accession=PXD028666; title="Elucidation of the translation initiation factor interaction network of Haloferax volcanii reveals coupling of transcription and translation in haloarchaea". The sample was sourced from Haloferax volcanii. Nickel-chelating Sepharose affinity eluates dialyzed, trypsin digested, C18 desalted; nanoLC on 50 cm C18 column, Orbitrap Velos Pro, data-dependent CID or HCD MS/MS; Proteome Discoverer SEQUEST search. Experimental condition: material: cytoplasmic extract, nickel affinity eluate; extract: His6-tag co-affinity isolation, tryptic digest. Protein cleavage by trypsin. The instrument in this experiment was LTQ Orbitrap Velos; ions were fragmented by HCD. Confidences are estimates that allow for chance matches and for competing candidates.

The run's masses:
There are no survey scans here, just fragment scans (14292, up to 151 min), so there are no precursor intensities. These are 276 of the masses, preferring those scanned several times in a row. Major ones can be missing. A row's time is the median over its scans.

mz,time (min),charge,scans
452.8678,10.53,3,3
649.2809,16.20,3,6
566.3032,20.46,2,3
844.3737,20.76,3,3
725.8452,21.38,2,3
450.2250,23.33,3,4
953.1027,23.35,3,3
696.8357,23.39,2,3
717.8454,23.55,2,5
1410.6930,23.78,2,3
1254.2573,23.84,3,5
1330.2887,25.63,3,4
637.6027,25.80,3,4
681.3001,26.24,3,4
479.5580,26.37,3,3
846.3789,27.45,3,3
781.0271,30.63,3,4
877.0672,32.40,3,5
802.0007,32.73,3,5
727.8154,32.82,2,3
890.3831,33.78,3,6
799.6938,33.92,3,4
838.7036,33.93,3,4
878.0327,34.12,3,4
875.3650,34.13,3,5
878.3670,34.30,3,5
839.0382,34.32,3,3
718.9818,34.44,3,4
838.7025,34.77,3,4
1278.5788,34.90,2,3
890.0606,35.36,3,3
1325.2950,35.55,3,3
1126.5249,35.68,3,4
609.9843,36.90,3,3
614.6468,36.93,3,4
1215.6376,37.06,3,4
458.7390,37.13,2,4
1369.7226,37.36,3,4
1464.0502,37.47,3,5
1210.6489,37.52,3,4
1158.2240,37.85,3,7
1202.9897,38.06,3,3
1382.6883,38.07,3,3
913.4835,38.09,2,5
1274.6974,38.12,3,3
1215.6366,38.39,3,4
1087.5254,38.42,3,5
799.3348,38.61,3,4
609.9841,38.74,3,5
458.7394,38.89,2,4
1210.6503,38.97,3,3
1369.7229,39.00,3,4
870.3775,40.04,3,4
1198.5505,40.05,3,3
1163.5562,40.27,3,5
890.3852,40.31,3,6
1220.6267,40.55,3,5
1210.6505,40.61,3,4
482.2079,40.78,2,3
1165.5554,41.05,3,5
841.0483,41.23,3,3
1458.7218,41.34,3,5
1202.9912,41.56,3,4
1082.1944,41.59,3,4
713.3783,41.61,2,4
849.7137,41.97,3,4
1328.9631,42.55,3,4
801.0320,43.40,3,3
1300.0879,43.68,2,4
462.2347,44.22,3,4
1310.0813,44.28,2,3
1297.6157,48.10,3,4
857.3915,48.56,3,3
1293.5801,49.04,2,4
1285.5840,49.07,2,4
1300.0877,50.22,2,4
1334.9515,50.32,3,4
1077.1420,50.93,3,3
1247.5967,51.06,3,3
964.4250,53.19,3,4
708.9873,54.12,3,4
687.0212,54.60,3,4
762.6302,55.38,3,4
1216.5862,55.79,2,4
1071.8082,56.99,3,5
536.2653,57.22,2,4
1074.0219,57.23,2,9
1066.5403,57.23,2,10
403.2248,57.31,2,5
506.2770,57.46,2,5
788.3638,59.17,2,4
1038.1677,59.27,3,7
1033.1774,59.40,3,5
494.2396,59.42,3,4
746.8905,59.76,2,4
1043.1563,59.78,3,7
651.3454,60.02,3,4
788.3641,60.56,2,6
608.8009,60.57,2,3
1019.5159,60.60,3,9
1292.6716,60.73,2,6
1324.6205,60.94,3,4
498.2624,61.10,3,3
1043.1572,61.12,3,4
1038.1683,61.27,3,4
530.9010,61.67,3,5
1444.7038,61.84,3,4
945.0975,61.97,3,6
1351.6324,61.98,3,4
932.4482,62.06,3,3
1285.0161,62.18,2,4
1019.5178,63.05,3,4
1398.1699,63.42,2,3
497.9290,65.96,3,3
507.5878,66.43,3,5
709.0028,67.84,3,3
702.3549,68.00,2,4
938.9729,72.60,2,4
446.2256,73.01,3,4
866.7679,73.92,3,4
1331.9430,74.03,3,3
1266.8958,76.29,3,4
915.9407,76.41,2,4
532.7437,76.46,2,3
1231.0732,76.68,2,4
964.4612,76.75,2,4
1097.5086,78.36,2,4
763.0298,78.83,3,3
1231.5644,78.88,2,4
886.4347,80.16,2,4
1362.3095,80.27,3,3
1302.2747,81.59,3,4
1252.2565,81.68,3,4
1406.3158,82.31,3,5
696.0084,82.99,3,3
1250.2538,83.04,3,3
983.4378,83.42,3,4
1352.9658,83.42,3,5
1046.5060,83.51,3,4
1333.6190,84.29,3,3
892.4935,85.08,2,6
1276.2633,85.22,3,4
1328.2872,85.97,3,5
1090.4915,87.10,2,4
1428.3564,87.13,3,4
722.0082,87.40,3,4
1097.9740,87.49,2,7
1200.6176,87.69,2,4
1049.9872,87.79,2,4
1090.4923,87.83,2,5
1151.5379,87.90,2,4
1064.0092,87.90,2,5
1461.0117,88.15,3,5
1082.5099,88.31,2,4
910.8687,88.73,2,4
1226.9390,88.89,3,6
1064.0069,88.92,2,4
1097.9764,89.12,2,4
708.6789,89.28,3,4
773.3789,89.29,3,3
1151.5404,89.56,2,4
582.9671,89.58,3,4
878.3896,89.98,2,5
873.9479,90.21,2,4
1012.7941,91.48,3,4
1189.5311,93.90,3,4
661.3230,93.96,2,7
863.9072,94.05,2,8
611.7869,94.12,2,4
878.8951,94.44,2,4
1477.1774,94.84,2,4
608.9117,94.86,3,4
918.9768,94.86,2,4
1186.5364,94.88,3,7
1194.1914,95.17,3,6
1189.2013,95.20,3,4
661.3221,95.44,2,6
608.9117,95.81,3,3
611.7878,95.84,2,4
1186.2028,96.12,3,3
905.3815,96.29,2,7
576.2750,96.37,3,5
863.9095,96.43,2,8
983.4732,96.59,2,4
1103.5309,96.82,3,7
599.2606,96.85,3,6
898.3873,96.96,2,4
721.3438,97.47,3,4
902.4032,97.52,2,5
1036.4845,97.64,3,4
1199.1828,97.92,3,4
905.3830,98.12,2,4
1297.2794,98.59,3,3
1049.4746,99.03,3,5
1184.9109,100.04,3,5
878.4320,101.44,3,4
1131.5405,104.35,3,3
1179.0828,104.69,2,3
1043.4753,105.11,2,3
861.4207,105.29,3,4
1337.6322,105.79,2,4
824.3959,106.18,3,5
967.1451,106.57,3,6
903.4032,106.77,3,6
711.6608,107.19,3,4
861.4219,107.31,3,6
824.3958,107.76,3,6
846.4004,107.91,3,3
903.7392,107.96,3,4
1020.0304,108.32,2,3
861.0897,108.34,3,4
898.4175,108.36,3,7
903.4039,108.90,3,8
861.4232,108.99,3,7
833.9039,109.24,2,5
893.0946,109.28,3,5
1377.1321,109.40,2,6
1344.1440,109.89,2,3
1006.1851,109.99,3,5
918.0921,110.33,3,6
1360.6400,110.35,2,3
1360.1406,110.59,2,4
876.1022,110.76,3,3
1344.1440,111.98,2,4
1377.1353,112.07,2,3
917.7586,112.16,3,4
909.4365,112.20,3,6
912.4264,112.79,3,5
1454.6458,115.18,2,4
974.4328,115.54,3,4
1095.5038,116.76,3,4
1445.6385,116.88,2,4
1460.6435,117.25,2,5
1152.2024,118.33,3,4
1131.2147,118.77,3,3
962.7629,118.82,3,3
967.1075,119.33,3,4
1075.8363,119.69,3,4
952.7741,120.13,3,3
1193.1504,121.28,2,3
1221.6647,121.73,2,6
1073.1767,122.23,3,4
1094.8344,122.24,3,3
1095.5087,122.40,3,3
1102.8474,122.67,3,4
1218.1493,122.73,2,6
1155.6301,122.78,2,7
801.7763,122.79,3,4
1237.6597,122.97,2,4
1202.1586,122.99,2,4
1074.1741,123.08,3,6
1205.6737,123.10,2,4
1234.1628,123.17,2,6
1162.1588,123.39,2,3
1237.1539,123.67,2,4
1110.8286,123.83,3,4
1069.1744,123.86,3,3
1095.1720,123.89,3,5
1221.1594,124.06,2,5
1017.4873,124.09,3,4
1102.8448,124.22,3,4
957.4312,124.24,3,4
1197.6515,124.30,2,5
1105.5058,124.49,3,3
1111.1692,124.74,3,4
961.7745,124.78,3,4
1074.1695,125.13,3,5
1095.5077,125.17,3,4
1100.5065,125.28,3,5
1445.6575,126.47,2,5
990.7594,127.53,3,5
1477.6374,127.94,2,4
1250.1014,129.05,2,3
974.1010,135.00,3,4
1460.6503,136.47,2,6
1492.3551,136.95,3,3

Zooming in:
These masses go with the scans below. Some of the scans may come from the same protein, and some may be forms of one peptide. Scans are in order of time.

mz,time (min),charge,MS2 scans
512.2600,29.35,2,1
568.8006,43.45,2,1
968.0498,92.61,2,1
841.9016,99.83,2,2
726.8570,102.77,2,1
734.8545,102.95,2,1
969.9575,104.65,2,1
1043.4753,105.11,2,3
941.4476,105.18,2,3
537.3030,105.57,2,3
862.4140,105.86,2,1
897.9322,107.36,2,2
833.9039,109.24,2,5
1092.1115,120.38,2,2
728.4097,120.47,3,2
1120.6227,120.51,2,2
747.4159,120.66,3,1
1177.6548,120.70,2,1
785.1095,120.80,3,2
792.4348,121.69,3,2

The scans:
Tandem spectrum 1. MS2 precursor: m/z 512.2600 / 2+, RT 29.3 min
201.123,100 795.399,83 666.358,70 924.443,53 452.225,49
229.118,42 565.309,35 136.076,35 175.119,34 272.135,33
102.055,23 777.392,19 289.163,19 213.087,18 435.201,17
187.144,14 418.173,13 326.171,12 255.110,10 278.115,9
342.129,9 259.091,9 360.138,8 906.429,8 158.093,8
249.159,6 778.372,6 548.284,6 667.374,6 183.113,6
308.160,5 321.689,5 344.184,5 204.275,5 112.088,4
Ions assigned: 102.055 is imm(E); 112.088 is imm(R-NH3); 136.076 is imm(Y); 158.093 is y(1)-NH3; 175.119 is y(1); 201.123 is a(2); 229.118 is b(2); 259.091 is internal EE; 272.135 is y(2)-NH3; 278.115 is internal YN; 289.163 is y(2); 326.171 is internal ETL-H2O; 342.129 is internal EET-H2O; 344.184 is internal ETL; 360.138 is internal EET; 435.201 is y(3)-NH3; 452.225 is y(3); 548.284 is y(4)-NH3; 565.309 is y(4); 666.358 is y(5); 777.392 is y(6)-H2O; 778.372 is y(6)-NH3; 795.399 is y(6); 906.429 is y(7)-H2O; 924.443 is y(7)
Top hit: VEETLYNR (prob. 99%)
Protein: Translation initiation factor eIF-2B (FQA18_04565, A0A6C0UW22)

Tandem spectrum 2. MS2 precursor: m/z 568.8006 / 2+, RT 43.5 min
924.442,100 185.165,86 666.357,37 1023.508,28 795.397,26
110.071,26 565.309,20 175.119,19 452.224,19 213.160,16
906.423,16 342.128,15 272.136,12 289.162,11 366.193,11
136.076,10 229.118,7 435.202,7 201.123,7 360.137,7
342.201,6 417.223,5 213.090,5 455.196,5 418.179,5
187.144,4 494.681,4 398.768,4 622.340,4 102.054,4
Against scan 1, this peptide measures about 113.08 Da heavier. Shared peaks include that scan's y(1), y(2), y(3), y(4), y(5), y(6) and y(7). Moved by the same mass: scan 1's b(2) to 342.201 (b(3) here).
Ions assigned: 102.054 is imm(E); 136.076 is imm(Y); 175.119 is y(1); 185.165 is a(2); 201.123 is internal VE-CO; 213.160 is b(2); 229.118 is internal VE; 272.136 is y(2)-NH3; 289.162 is y(2); 342.128 is internal EET-H2O; 342.201 is b(3); 360.137 is internal EET; 435.202 is y(3)-NH3; 452.224 is y(3); 565.309 is y(4); 666.357 is y(5); 795.397 is y(6); 906.423 is y(7)-H2O; 924.442 is y(7); 1023.508 is y(8)
Top hit: IVEETLYNR (prob. 99%)
Protein: Translation initiation factor eIF-2B (FQA18_04565, A0A6C0UW22)

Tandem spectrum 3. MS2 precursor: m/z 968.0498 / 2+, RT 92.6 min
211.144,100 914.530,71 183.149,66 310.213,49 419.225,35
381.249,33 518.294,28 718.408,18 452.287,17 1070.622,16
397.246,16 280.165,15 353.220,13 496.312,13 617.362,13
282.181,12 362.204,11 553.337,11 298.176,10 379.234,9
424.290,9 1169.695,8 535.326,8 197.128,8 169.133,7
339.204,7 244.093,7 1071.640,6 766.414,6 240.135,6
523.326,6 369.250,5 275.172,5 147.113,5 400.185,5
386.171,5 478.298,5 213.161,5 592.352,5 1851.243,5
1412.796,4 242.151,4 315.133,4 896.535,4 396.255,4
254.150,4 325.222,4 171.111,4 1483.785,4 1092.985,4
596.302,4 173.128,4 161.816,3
Ions assigned: 147.113 is y(1); 169.133 is internal VP-CO; 183.149 is a(2); 197.128 is internal VP; 211.144 is b(2); 213.161 is internal LV; 242.151 is internal VAA; 244.093 is internal NE; 254.150 is internal GVP; 275.172 is y(3); 280.165 is internal PVT-H2O; 298.176 is internal PVT; 310.213 is b(3); 315.133 is internal ANE; 353.220 is internal VGVP; 362.204 is y(4); 381.249 is b(4); 386.171 is internal AANE; 397.246 is internal VPVT; 400.185 is internal NEVG; 419.225 is y(5); 424.290 is a(5); 452.287 is b(5); 496.312 is internal PVTVV; 518.294 is y(6); 523.326 is b(6); 553.337 is internal PVTVVG; 617.362 is y(7); 718.408 is y(8); 766.414 is b(8); 914.530 is y(10); 1070.622 is y(12); 1169.695 is y(13)
Top hit: PLVAAANEVGVPVTVVGSGAK (prob. 99%)
Protein: Translation initiation factor eIF-2B (FQA18_04565, A0A6C0UW22)

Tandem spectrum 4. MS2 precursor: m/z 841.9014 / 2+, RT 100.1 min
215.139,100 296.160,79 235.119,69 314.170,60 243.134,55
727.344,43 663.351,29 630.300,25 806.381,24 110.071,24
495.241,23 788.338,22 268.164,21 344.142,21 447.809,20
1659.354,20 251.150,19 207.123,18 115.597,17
Ions assigned: 110.071 is imm(H); 207.123 is internal PH-CO; 215.139 is a(2); 235.119 is internal PH; 243.134 is b(2); 251.150 is internal HL; 296.160 is b(3)-H2O; 314.170 is b(3); 344.142 is internal IDD; 495.241 is internal PHLM[+15.9949]; 630.300 is y(5); 663.351 is y(6)-CH4SO; 727.344 is y(6)
Top hit: ELAAIDDVEPHLM[+15.9949]VD (prob. 80%)
Protein: Translation initiation factor eIF-2B (FQA18_04565, A0A6C0UW22), if the peptide is right

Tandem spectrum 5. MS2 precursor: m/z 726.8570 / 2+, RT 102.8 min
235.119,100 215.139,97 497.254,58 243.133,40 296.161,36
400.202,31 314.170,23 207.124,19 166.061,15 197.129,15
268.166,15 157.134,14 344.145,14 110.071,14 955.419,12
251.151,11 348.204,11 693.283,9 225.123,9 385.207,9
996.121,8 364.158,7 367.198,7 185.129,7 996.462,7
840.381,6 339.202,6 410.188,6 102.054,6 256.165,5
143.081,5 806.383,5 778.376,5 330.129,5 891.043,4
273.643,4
Ions assigned: 102.054 is a(1); 110.071 is imm(H); 143.081 is internal AA; 157.134 is internal LA-CO; 185.129 is internal LA; 207.124 is internal PH-CO; 215.139 is a(2); 225.123 is b(2)-H2O; 235.119 is internal PH; 243.133 is b(2); 251.151 is internal HL; 256.165 is internal LAA; 296.161 is b(3)-H2O; 314.170 is b(3); 330.129 is internal DDV; 344.145 is internal IDD; 348.204 is internal PHL; 364.158 is internal EPH; 367.198 is b(4)-H2O; 385.207 is b(4); 400.202 is y(3); 497.254 is y(4); 840.381 is y(7); 955.419 is y(8)
Top hit: ELAAIDDVEPHLM (prob. 99%)
Protein: Translation initiation factor eIF-2B (FQA18_04565, A0A6C0UW22)

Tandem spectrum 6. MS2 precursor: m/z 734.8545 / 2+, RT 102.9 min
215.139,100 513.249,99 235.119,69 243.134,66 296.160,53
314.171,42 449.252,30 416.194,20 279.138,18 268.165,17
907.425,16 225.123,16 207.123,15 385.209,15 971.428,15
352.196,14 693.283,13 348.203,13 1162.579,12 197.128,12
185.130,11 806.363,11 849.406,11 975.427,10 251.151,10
Against scan 5, this peptide measures about 16.00 Da heavier. Shared peaks include that scan's b(2), b(3) and b(4). Shifted by that mass: scan 5's y(3) to 416.194, y(4) to 513.249.
Ions assigned: 185.130 is internal LA; 207.123 is internal PH-CO; 215.139 is a(2); 225.123 is b(2)-H2O; 235.119 is internal PH; 243.134 is b(2); 251.151 is internal HL; 279.138 is y(2); 296.160 is b(3)-H2O; 314.171 is b(3); 348.203 is internal PHL; 352.196 is y(3)-CH4SO; 385.209 is b(4); 416.194 is y(3); 449.252 is y(4)-CH4SO; 513.249 is y(4); 1162.579 is y(11)-CH4SO
Top hit: ELAAIDDVEPHLM[+15.9949] (prob. 98%)
Protein: Translation initiation factor eIF-2B (FQA18_04565, A0A6C0UW22)

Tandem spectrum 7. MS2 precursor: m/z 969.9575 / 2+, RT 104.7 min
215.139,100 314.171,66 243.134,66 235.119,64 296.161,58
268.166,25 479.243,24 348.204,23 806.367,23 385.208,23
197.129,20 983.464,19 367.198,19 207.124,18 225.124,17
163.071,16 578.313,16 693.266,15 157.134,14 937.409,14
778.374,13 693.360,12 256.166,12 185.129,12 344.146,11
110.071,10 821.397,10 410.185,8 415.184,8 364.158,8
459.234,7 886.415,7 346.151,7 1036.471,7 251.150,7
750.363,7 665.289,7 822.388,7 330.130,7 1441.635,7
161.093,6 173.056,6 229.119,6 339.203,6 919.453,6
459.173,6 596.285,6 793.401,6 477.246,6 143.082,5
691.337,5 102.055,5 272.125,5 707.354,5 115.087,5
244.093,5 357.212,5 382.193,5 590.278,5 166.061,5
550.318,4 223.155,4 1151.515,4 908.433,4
Relative to scan 5, this peptide measures about 486.20 Da heavier. The peaks in common include that scan's b(2), b(3) and b(4). Shifted by that mass: that scan's y(3) to 886.415 (y(9) here), y(4) to 983.464 (y(10) here), y(8) to 1441.635 (y(14) here).
Ions assigned: 102.055 is a(1); 110.071 is imm(H); 115.087 is internal AA-CO; 143.082 is internal AA; 157.134 is internal LA-CO; 163.071 is y(2); 173.056 is internal DG; 185.129 is internal LA; 207.124 is internal PH-CO; 215.139 is a(2); 223.155 is internal HL-CO; 225.124 is b(2)-H2O; 229.119 is internal ID; 235.119 is internal PH; 243.134 is b(2); 244.093 is internal DGA; 251.150 is internal HL; 256.166 is internal LAA; 272.125 is internal VDG; 296.161 is b(3)-H2O; 314.171 is b(3); 330.130 is internal DDV; 344.146 is internal IDD; 348.204 is internal PHL; 357.212 is a(4); 367.198 is b(4)-H2O; 382.193 is internal HLM; 385.208 is b(4); 415.184 is internal AIDD; 459.173 is internal DDVE; 477.246 is internal EPHL; 479.243 is internal PHLM; 578.313 is internal PHLMV; 886.415 is y(9); 983.464 is y(10); 1441.635 is y(14)
Top hit: ELAAIDDVEPHLMVDGASG (prob. 90%)
Protein: Translation initiation factor eIF-2B (FQA18_04565, A0A6C0UW22)

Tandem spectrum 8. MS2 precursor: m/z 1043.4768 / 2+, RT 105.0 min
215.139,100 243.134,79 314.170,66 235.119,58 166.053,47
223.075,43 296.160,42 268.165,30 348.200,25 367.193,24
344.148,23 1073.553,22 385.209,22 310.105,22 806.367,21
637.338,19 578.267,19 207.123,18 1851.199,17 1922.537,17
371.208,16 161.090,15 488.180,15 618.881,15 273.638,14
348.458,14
Relative to scan 6, this peptide measures about 617.24 Da heavier. Shared peaks include scan 6's b(2), b(3) and b(4).
Ions assigned: 166.053 is y(1); 207.123 is internal PH-CO; 215.139 is a(2); 223.075 is y(2); 235.119 is internal PH; 243.134 is b(2); 296.160 is b(3)-H2O; 310.105 is y(3); 314.170 is b(3); 344.148 is internal IDD; 348.200 is internal PHL; 385.209 is b(4)
Top hit: ELAAIDDVEPHLMVDGASGM[+15.9949] (prob. 90%)
Protein: Translation initiation factor eIF-2B (FQA18_04565, A0A6C0UW22)

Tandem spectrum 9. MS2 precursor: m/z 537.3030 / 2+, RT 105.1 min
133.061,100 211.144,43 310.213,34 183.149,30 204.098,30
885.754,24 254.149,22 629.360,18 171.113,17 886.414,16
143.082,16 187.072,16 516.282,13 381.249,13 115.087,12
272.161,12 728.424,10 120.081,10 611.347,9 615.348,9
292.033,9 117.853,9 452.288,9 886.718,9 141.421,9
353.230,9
Ions assigned: 115.087 is internal AA-CO; 120.081 is imm(F); 133.061 is y(1); 143.082 is internal AA; 171.113 is b(2); 183.149 is internal PL-CO; 187.072 is y(2)-NH3; 204.098 is y(2); 211.144 is internal PL; 254.149 is b(3)-H2O; 272.161 is b(3); 310.213 is internal PLV; 381.249 is internal PLVA; 452.288 is internal PLVAA; 516.282 is b(5); 611.347 is b(6)-H2O; 629.360 is b(6); 728.424 is b(7)
Top hit: IGTFPLVAAAN (prob. 99%)
Protein: Translation initiation factor eIF-2B (FQA18_04565, A0A6C0UW22)

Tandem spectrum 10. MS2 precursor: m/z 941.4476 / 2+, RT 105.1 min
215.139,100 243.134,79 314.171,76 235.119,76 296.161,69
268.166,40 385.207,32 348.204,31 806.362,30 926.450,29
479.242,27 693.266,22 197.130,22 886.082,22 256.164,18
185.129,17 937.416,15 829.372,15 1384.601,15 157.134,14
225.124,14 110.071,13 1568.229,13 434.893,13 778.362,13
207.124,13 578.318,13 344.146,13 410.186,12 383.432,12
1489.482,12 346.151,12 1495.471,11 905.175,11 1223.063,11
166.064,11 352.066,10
Against scan 7, the neutral mass is about 57.02 Da lighter. The peaks in common include scan 7's b(2), b(3) and b(4). Shifted by that mass: that scan's y(10) to 926.450 (y(9) here), y(14) to 1384.601 (y(13) here).
Ions assigned: 110.071 is imm(H); 157.134 is internal LA-CO; 185.129 is internal LA; 207.124 is internal PH-CO; 215.139 is a(2); 225.124 is b(2)-H2O; 235.119 is internal PH; 243.134 is b(2); 256.164 is internal LAA; 296.161 is b(3)-H2O; 314.171 is b(3); 344.146 is internal IDD; 348.204 is internal PHL; 385.207 is b(4); 479.242 is internal PHLM; 926.450 is y(9); 1384.601 is y(13)
Top hit: ELAAIDDVEPHLMVDGAS (prob. 90%)
Protein: Translation initiation factor eIF-2B (FQA18_04565, A0A6C0UW22)

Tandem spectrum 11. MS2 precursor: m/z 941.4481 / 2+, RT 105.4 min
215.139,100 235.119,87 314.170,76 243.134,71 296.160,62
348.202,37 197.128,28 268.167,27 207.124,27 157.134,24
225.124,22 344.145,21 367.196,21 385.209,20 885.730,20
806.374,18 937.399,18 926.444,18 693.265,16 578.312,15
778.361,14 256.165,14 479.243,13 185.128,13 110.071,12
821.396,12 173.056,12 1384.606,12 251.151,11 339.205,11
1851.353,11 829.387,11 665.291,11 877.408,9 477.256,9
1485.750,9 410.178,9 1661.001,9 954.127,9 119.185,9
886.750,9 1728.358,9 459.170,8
Same precursor as scan 10 and at about the same time. The peaks in common include scan 10's b(2), b(3), b(4), y(9) and y(13).
Ions assigned: 110.071 is imm(H); 157.134 is internal LA-CO; 173.056 is internal DG; 185.128 is internal LA; 207.124 is internal PH-CO; 215.139 is a(2); 225.124 is b(2)-H2O; 235.119 is internal PH; 243.134 is b(2); 251.151 is internal HL; 256.165 is internal LAA; 296.160 is b(3)-H2O; 314.170 is b(3); 344.145 is internal IDD; 348.202 is internal PHL; 367.196 is b(4)-H2O; 385.209 is b(4); 459.170 is internal DDVE; 479.243 is internal PHLM; 578.312 is internal PHLMV; 829.387 is y(8); 926.444 is y(9); 1384.606 is y(13)
Top hit: ELAAIDDVEPHLMVDGAS (prob. 90%)
Protein: Translation initiation factor eIF-2B (FQA18_04565, A0A6C0UW22)

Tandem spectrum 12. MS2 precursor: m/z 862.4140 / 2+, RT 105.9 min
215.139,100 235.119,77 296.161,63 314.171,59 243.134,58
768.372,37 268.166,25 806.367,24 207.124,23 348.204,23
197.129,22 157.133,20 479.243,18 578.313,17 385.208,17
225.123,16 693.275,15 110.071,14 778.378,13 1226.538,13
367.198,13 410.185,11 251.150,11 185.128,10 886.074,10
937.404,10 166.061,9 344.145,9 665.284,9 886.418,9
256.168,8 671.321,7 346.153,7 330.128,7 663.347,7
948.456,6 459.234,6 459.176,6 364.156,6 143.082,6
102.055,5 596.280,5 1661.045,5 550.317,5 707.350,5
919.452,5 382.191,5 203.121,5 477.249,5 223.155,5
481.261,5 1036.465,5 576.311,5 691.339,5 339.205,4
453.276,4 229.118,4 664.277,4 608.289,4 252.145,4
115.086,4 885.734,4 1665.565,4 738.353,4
Relative to scan 10, the neutral mass is about 158.07 Da lighter. Shared peaks include scan 10's b(2), b(3) and b(4). Shifted by that mass: that scan's y(9) to 768.372 (y(7) here), y(13) to 1226.538 (y(11) here).
Ions assigned: 102.055 is a(1); 110.071 is imm(H); 115.086 is internal AA-CO; 143.082 is internal AA; 157.133 is internal LA-CO; 185.128 is internal LA; 207.124 is internal PH-CO; 215.139 is a(2); 223.155 is internal HL-CO; 225.123 is b(2)-H2O; 229.118 is internal ID; 235.119 is internal PH; 243.134 is b(2); 251.150 is internal HL; 256.168 is internal LAA; 296.161 is b(3)-H2O; 314.171 is b(3); 330.128 is internal DDV; 344.145 is internal IDD; 348.204 is internal PHL; 367.198 is b(4)-H2O; 382.191 is internal HLM; 385.208 is b(4); 459.176 is internal DDVE; 477.249 is internal EPHL; 479.243 is internal PHLM; 481.261 is internal HLMV; 578.313 is internal PHLMV; 671.321 is y(6); 768.372 is y(7); 1226.538 is y(11)
Top hit: ELAAIDDVEPHLMVDG (prob. 90%)
Protein: Translation initiation factor eIF-2B (FQA18_04565, A0A6C0UW22)

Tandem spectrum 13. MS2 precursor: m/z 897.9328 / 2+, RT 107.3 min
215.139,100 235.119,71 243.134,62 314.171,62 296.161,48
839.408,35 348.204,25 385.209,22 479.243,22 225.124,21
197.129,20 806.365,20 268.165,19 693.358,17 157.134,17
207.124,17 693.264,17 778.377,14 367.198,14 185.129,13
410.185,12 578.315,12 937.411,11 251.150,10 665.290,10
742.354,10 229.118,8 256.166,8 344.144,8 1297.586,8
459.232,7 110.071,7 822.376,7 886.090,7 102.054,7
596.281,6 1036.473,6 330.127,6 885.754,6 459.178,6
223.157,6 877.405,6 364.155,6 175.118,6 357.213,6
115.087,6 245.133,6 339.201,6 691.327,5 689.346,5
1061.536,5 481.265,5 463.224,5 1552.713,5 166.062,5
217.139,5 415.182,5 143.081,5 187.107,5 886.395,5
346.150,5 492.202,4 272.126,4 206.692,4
Compared with scan 12, the neutral mass is about 71.04 Da heavier. The peaks in common include that scan's b(2), b(3) and b(4). Moved by the same mass: scan 12's y(6) to 742.354 (y(7) here), y(7) to 839.408 (y(8) here).
Ions assigned: 102.054 is a(1); 110.071 is imm(H); 115.087 is internal AA-CO; 143.081 is internal AA; 157.134 is internal LA-CO; 185.129 is internal LA; 207.124 is internal PH-CO; 215.139 is a(2); 217.139 is internal LM-CO; 223.157 is internal HL-CO; 225.124 is b(2)-H2O; 229.118 is internal ID; 235.119 is internal PH; 243.134 is b(2); 245.133 is internal LM; 251.150 is internal HL; 256.166 is internal LAA; 272.126 is internal VDG; 296.161 is b(3)-H2O; 314.171 is b(3); 330.127 is internal DDV; 344.144 is internal IDD; 348.204 is internal PHL; 357.213 is a(4); 367.198 is b(4)-H2O; 385.209 is b(4); 415.182 is internal AIDD; 479.243 is internal PHLM; 578.315 is internal PHLMV; 742.354 is y(7); 839.408 is y(8)
Top hit: ELAAIDDVEPHLMVDGA (prob. 90%)
Protein: Translation initiation factor eIF-2B (FQA18_04565, A0A6C0UW22)

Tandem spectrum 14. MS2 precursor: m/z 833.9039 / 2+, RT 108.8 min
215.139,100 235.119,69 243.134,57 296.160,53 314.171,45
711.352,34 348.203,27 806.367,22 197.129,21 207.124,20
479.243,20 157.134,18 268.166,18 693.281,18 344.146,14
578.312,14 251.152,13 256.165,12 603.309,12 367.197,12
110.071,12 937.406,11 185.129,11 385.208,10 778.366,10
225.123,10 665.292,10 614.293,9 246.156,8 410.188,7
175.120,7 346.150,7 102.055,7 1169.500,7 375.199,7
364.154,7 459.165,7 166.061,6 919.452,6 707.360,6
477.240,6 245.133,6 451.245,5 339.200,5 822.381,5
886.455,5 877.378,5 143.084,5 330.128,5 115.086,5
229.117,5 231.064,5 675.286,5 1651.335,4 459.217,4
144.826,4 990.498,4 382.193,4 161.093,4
Against scan 12, the neutral mass is about 57.02 Da lighter. The peaks in common include that scan's b(2), b(3) and b(4). Moved by the same mass: scan 12's y(6) to 614.293 (y(5) here), y(7) to 711.352 (y(6) here), y(11) to 1169.500 (y(10) here).
Ions assigned: 102.055 is a(1); 110.071 is imm(H); 157.134 is internal LA-CO; 185.129 is internal LA; 207.124 is internal PH-CO; 215.139 is a(2); 225.123 is b(2)-H2O; 229.117 is internal ID; 235.119 is internal PH; 243.134 is b(2); 245.133 is internal LM; 251.152 is internal HL; 256.165 is internal LAA; 296.160 is b(3)-H2O; 314.171 is b(3); 330.128 is internal DDV; 344.146 is internal IDD; 348.203 is internal PHL; 364.154 is y(3); 367.197 is b(4)-H2O; 382.193 is internal HLM; 385.208 is b(4); 477.240 is y(4); 479.243 is internal PHLM; 578.312 is internal PHLMV; 614.293 is y(5); 711.352 is y(6); 822.381 is y(7)-H2O; 1169.500 is y(10)
Top hit: ELAAIDDVEPHLMVD (prob. 99%)
Protein: Translation initiation factor eIF-2B (FQA18_04565, A0A6C0UW22)

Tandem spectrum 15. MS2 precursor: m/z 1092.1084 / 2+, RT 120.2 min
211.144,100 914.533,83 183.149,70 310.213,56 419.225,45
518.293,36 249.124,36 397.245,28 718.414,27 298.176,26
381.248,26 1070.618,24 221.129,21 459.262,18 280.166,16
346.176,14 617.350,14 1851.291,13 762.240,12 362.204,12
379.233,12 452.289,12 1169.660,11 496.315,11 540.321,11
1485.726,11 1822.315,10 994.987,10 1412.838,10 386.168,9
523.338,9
Against scan 3, this peptide measures about 248.12 Da heavier. The peaks in common include scan 3's y(4), y(5), y(6), y(8), y(10) and y(12). Shifted by that mass: scan 3's b(2) to 459.262 (b(4) here).
Ions assigned: 183.149 is internal PL-CO; 211.144 is internal PL; 221.129 is a(2); 249.124 is b(2); 280.166 is internal PVT-H2O; 298.176 is internal PVT; 310.213 is internal PLV; 346.176 is b(3); 362.204 is y(4); 381.248 is internal PLVA; 386.168 is internal AANE; 397.245 is internal VPVT; 419.225 is y(5); 452.289 is internal PLVAA; 459.262 is b(4); 496.315 is internal PVTVV; 518.293 is y(6); 540.321 is b(5)-H2O; 718.414 is y(8); 914.533 is y(10); 1070.618 is y(12)
Top hit: TFPLVAAANEVGVPVTVVGSGAK (prob. 90%)
Protein: Translation initiation factor eIF-2B (FQA18_04565, A0A6C0UW22)

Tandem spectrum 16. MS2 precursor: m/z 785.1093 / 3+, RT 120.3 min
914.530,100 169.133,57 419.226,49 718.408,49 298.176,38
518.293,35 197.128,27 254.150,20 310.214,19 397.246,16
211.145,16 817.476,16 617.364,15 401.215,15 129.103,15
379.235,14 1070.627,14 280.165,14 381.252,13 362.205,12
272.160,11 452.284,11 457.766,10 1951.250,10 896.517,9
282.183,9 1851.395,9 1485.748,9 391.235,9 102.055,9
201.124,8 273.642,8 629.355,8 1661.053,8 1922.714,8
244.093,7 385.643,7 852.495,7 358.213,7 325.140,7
Relative to scan 15, this peptide measures about 170.10 Da heavier. The peaks in common include scan 15's y(4), y(6), y(8), y(10) and y(12). Moved by the same mass: scan 15's b(2) to 419.226 (b(4) here), b(4) to 629.355 (b(6) here).
Ions assigned: 102.055 is imm(E); 129.103 is y(1)-H2O; 169.133 is internal VP-CO; 197.128 is internal VP; 201.124 is y(2)-NH3; 211.145 is internal PL; 244.093 is internal NE; 254.150 is b(3)-H2O; 272.160 is b(3); 280.165 is internal PVT-H2O; 298.176 is internal PVT; 310.214 is internal PLV; 358.213 is internal FPL; 362.205 is y(4); 381.252 is internal PLVA; 391.235 is a(4); 397.246 is internal VPVT; 401.215 is b(4)-H2O; 419.226 is b(4); 452.284 is internal PLVAA; 457.766 is y(10)^2+; 518.293 is y(6); 617.364 is y(7); 629.355 is b(6); 718.408 is y(8); 817.476 is y(9); 852.495 is b(9)-H2O; 896.517 is y(10)-H2O; 914.530 is y(10); 1070.627 is y(12)
Top hit: IGTFPLVAAANEVGVPVTVVGSGAK (prob. 90%)
Protein: Translation initiation factor eIF-2B (FQA18_04565, A0A6C0UW22)

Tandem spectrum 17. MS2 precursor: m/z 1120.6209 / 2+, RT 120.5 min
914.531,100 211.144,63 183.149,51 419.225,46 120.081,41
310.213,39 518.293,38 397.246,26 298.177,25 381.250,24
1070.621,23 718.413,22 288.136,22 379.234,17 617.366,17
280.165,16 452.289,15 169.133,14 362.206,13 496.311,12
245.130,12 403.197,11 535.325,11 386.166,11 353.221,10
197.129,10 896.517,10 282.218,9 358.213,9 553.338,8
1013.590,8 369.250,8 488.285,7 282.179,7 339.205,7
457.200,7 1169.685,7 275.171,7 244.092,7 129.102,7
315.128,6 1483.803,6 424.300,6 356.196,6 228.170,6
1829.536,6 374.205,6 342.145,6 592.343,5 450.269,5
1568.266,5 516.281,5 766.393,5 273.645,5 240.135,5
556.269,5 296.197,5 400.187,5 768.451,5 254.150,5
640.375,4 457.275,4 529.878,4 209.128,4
Relative to scan 15, the neutral mass is about 57.02 Da heavier. Recurring here: that scan's y(4), y(5), y(6), y(8), y(10) and y(12). Shifted by that mass: that scan's b(3) to 403.197 (b(4) here), b(4) to 516.281 (b(5) here).
Ions assigned: 120.081 is imm(F); 129.102 is y(1)-H2O; 169.133 is internal VP-CO; 183.149 is internal PL-CO; 197.129 is internal VP; 211.144 is internal PL; 244.092 is internal NE; 245.130 is internal FP; 254.150 is internal GVP; 275.171 is y(3); 280.165 is internal PVT-H2O; 288.136 is b(3)-H2O; 296.197 is internal VPV; 298.177 is internal PVT; 310.213 is internal PLV; 315.128 is internal ANE; 353.221 is internal VGVP; 358.213 is internal FPL; 362.206 is y(4); 381.250 is internal PLVA; 386.166 is internal AANE; 397.246 is internal VPVT; 403.197 is b(4); 419.225 is y(5); 452.289 is internal PLVAA; 488.285 is a(5); 496.311 is internal PVTVV; 516.281 is b(5); 518.293 is y(6); 553.338 is internal PVTVVG; 617.366 is y(7); 718.413 is y(8); 896.517 is y(10)-H2O; 914.531 is y(10); 1013.590 is y(11); 1070.621 is y(12); 1169.685 is y(13); 1483.803 is y(16)
Top hit: GTFPLVAAANEVGVPVTVVGSGAK (prob. 99%)
Protein: Translation initiation factor eIF-2B (FQA18_04565, A0A6C0UW22)

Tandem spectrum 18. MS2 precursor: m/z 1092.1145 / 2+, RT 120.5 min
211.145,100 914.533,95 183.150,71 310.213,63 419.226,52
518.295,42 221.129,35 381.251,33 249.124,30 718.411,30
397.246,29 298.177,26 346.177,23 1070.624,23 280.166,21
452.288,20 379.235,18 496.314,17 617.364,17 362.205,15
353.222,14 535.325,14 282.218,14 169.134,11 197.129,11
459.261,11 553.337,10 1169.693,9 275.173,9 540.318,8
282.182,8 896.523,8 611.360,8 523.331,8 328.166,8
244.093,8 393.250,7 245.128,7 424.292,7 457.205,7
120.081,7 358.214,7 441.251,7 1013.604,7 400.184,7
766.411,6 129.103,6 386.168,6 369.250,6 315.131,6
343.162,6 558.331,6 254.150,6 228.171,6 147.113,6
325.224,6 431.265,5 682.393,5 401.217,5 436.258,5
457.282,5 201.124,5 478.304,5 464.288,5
The same precursor as scan 15 and at about the same time. Recurring here: scan 15's b(3), b(4), y(4), y(5), y(6), y(8), y(10) and y(12).
Ions assigned: 120.081 is imm(F); 129.103 is y(1)-H2O; 147.113 is y(1); 169.134 is internal VP-CO; 183.150 is internal PL-CO; 197.129 is internal VP; 201.124 is y(2)-NH3; 211.145 is internal PL; 221.129 is a(2); 244.093 is internal NE; 245.128 is internal FP; 249.124 is b(2); 254.150 is internal GVP; 275.173 is y(3); 280.166 is internal PVT-H2O; 298.177 is internal PVT; 310.213 is internal PLV; 315.131 is internal ANE; 328.166 is b(3)-H2O; 343.162 is internal NEV; 346.177 is b(3); 353.222 is internal VGVP; 358.214 is internal FPL; 362.205 is y(4); 381.251 is internal PLVA; 386.168 is internal AANE; 397.246 is internal VPVT; 400.184 is internal NEVG; 401.217 is y(5)-H2O; 419.226 is y(5); 431.265 is a(4); 441.251 is b(4)-H2O; 452.288 is internal PLVAA; 457.282 is internal FPLV; 459.261 is b(4); 496.314 is internal PVTVV; 518.295 is y(6); 540.318 is b(5)-H2O; 553.337 is internal PVTVVG; 558.331 is b(5); 611.360 is b(6)-H2O; 617.364 is y(7); 682.393 is b(7)-H2O; 718.411 is y(8); 896.523 is y(10)-H2O; 914.533 is y(10); 1013.604 is y(11); 1070.624 is y(12); 1169.693 is y(13)
Top hit: TFPLVAAANEVGVPVTVVGSGAK (prob. 90%)
Protein: Translation initiation factor eIF-2B (FQA18_04565, A0A6C0UW22)

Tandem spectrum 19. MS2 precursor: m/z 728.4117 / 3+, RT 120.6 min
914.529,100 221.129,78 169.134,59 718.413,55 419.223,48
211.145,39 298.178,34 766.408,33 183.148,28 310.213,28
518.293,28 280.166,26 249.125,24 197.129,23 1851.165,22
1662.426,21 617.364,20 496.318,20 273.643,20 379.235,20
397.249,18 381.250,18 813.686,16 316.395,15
The same neutral mass as scan 18, in a different charge state and at about the same time. Shared peaks include that scan's b(2), y(5), y(6), y(7), y(8) and y(10).
Ions assigned: 169.134 is internal VP-CO; 183.148 is internal PL-CO; 197.129 is internal VP; 211.145 is internal PL; 221.129 is a(2); 249.125 is b(2); 280.166 is internal PVT-H2O; 298.178 is internal PVT; 310.213 is internal PLV; 381.250 is internal PLVA; 419.223 is y(5); 496.318 is internal PVTVV; 518.293 is y(6); 617.364 is y(7); 718.413 is y(8); 914.529 is y(10)
Top hit: TFPLVAAANEVGVPVTVVGSGAK (prob. 90%)
Protein: Translation initiation factor eIF-2B (FQA18_04565, A0A6C0UW22)

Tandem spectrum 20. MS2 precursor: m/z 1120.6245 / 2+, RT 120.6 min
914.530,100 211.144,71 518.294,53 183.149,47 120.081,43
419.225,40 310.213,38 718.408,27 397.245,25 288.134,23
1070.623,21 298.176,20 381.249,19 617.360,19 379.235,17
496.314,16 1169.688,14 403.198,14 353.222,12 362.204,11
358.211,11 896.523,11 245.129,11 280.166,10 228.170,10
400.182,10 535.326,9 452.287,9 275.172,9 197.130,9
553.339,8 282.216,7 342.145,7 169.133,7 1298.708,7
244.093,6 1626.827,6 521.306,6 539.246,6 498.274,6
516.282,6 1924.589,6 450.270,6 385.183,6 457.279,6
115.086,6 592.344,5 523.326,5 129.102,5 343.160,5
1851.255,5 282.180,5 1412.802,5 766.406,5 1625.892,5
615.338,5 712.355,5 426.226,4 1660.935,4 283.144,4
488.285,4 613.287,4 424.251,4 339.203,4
The same precursor as scan 17 and at about the same time. Recurring here: scan 17's y(4), y(5), y(6), y(7), y(8), y(10), y(12) and y(13).
Ions assigned: 120.081 is imm(F); 129.102 is y(1)-H2O; 169.133 is internal VP-CO; 183.149 is internal PL-CO; 197.130 is internal VP; 211.144 is internal PL; 244.093 is internal NE; 245.129 is internal FP; 275.172 is y(3); 280.166 is internal PVT-H2O; 288.134 is b(3)-H2O; 298.176 is internal PVT; 310.213 is internal PLV; 343.160 is internal NEV; 353.222 is internal VGVP; 358.211 is internal FPL; 362.204 is y(4); 381.249 is internal PLVA; 385.183 is b(4)-H2O; 397.245 is internal VPVT; 400.182 is internal NEVG; 403.198 is b(4); 419.225 is y(5); 452.287 is internal PLVAA; 457.279 is internal FPLV; 488.285 is a(5); 496.314 is internal PVTVV; 498.274 is b(5)-H2O; 516.282 is b(5); 518.294 is y(6); 523.326 is internal PLVAAA; 553.339 is internal PVTVVG; 617.360 is y(7); 718.408 is y(8); 896.523 is y(10)-H2O; 914.530 is y(10); 1070.623 is y(12); 1169.688 is y(13); 1625.892 is y(18)
Top hit: GTFPLVAAANEVGVPVTVVGSGAK (prob. 90%)
Protein: Translation initiation factor eIF-2B (FQA18_04565, A0A6C0UW22)

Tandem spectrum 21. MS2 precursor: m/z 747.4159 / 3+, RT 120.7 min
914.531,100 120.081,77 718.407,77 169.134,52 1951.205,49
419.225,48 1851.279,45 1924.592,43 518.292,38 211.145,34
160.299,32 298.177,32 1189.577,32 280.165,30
Same neutral mass as scan 17, in a different charge state and at about the same time. The peaks in common include that scan's y(5), y(6), y(8) and y(10).
Ions assigned: 120.081 is imm(F); 211.145 is internal PL; 280.165 is internal PVT-H2O; 298.177 is internal PVT; 419.225 is y(5); 518.292 is y(6); 718.407 is y(8); 914.531 is y(10)
Top hit: GTFPLVAAANEVGVPVTVVGSGAK (prob. 60%)
Protein: Translation initiation factor eIF-2B (FQA18_04565, A0A6C0UW22), if the peptide is right

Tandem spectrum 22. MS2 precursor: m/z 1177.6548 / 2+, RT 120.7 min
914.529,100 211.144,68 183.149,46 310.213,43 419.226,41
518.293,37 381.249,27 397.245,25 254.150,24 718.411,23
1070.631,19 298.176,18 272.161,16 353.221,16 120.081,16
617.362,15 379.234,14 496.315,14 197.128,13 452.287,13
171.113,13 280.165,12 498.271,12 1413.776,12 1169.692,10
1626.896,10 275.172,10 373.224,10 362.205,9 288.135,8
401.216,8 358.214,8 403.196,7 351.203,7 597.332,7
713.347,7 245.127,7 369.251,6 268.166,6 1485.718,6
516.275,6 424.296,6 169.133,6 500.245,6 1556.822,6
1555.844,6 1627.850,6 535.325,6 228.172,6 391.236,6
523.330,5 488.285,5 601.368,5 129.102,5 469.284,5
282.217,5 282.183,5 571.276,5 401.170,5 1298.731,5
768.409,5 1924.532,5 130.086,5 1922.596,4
Relative to scan 16, the neutral mass is about 0.99 Da heavier. Shared peaks include scan 16's b(3), b(4), y(4), y(6), y(7), y(8), y(10) and y(12).
Ions assigned: 120.081 is imm(F); 129.102 is y(1)-H2O; 130.086 is y(1)-NH3; 169.133 is internal VP-CO; 171.113 is b(2); 183.149 is internal PL-CO; 197.128 is internal VP; 211.144 is internal PL; 245.127 is internal FP; 254.150 is b(3)-H2O; 272.161 is b(3); 275.172 is y(3); 280.165 is internal PVT-H2O; 298.176 is internal PVT; 310.213 is internal PLV; 353.221 is internal VGVP; 358.214 is internal FPL; 362.205 is y(4); 381.249 is internal PLVA; 391.236 is a(4); 397.245 is internal VPVT; 401.170 is internal N[+0.9840]EVG; 401.216 is b(4)-H2O; 403.196 is internal GTFP; 419.226 is b(4); 452.287 is internal PLVAA; 488.285 is a(5); 496.315 is internal PVTVV; 498.271 is b(5)-H2O; 516.275 is b(5); 518.293 is y(6); 617.362 is y(7); 718.411 is y(8); 914.529 is y(10); 1070.631 is y(12); 1169.692 is y(13); 1298.731 is y(14); 1413.776 is y(15); 1555.844 is y(17); 1626.896 is y(18)
Top hit: IGTFPLVAAAN[+0.9840]EVGVPVTVVGSGAK (prob. 98%)
Protein: Translation initiation factor eIF-2B (FQA18_04565, A0A6C0UW22)

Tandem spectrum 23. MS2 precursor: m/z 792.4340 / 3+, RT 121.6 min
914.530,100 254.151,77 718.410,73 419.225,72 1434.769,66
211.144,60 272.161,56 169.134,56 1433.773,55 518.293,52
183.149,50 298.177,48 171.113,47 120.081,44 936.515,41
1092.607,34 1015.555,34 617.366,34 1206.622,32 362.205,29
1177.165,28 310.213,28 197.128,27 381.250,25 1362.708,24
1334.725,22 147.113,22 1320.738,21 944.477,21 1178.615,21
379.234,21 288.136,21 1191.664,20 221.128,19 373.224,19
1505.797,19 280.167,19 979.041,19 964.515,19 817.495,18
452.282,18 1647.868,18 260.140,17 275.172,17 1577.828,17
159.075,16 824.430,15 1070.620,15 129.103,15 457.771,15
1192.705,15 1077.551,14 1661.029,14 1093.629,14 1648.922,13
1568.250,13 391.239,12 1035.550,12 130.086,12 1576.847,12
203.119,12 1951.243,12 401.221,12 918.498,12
Against scan 16, the neutral mass is about 21.97 Da heavier. Shared peaks include scan 16's b(4), y(4), y(6), y(7), y(8), y(10), y(10)^2+ and y(12).
Ions assigned: 120.081 is imm(F); 129.103 is y(1)-H2O; 130.086 is y(1)-NH3; 147.113 is y(1); 159.075 is internal GT; 169.134 is internal VP-CO; 171.113 is b(2); 183.149 is internal PL-CO; 197.128 is internal VP; 211.144 is internal PL; 254.151 is b(3)-H2O; 272.161 is b(3); 275.172 is y(3); 280.167 is internal PVT-H2O; 298.177 is internal PVT; 310.213 is internal PLV; 362.205 is y(4); 381.250 is internal PLVA; 401.221 is b(4)-H2O; 419.225 is b(4); 457.771 is y(10)^2+; 518.293 is y(6); 617.366 is y(7); 718.410 is y(8); 824.430 is y(18)^2+; 914.530 is y(10); 979.041 is y(21)^2+; 1070.620 is y(12); 1178.615 is a(12); 1206.622 is b(12); 1320.738 is y(14); 1362.708 is b(14); 1434.769 is y(15); 1505.797 is y(16); 1576.847 is y(17); 1647.868 is y(18)
Top hit: IGTFPLVAAANEVGVPVTVVGSGAK and a sodium ion in place of a proton (+21.982 Da), position not fixed by the fragments (prob. 90%)
Protein: Translation initiation factor eIF-2B (FQA18_04565, A0A6C0UW22)

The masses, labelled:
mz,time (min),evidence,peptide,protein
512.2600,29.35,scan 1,VEETLYNR,Translation initiation factor eIF-2B (A0A6C0UW22)
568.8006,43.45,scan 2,IVEETLYNR,Translation initiation factor eIF-2B (A0A6C0UW22)
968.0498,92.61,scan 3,PLVAAANEVGVPVTVVGSGAK,Translation initiation factor eIF-2B (A0A6C0UW22)
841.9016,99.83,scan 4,ELAAIDDVEPHLM[+15.9949]VD (uncertain),"Translation initiation factor eIF-2B (A0A6C0UW22), if the peptide is right"
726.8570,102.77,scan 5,ELAAIDDVEPHLM,Translation initiation factor eIF-2B (A0A6C0UW22)
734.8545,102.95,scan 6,ELAAIDDVEPHLM[+15.9949],Translation initiation factor eIF-2B (A0A6C0UW22)
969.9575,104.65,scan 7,ELAAIDDVEPHLMVDGASG,Translation initiation factor eIF-2B (A0A6C0UW22)
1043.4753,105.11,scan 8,ELAAIDDVEPHLMVDGASGM[+15.9949],Translation initiation factor eIF-2B (A0A6C0UW22)
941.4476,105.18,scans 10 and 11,ELAAIDDVEPHLMVDGAS,Translation initiation factor eIF-2B (A0A6C0UW22)
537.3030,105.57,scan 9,IGTFPLVAAAN,Translation initiation factor eIF-2B (A0A6C0UW22)
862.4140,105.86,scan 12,ELAAIDDVEPHLMVDG,Translation initiation factor eIF-2B (A0A6C0UW22)
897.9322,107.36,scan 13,ELAAIDDVEPHLMVDGA,Translation initiation factor eIF-2B (A0A6C0UW22)
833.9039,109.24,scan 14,ELAAIDDVEPHLMVD,Translation initiation factor eIF-2B (A0A6C0UW22)
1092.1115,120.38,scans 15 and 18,TFPLVAAANEVGVPVTVVGSGAK,Translation initiation factor eIF-2B (A0A6C0UW22)
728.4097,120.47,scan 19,TFPLVAAANEVGVPVTVVGSGAK,Translation initiation factor eIF-2B (A0A6C0UW22)
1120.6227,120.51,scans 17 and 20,GTFPLVAAANEVGVPVTVVGSGAK,Translation initiation factor eIF-2B (A0A6C0UW22)
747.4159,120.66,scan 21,GTFPLVAAANEVGVPVTVVGSGAK (uncertain),"Translation initiation factor eIF-2B (A0A6C0UW22), if the peptide is right"
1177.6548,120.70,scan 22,IGTFPLVAAAN[+0.9840]EVGVPVTVVGSGAK,Translation initiation factor eIF-2B (A0A6C0UW22)
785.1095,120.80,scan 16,IGTFPLVAAANEVGVPVTVVGSGAK,Translation initiation factor eIF-2B (A0A6C0UW22)
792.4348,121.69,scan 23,"IGTFPLVAAANEVGVPVTVVGSGAK plus a sodium ion in place of a proton (+21.982 Da), site not determined",Translation initiation factor eIF-2B (A0A6C0UW22)

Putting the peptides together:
- Scans 1, 2, 3, 5, 6, 7, 8, 9, 10, 11, 12, 13, 14, 15, 16, 17, 18, 19, 20, 22 and 23: 14 peptides of Translation initiation factor eIF-2B (FQA18_04565, A0A6C0UW22). These scans cover residues 162-181 and 196-229 of its 282 residues. Scans 4 and 21 may belong here too.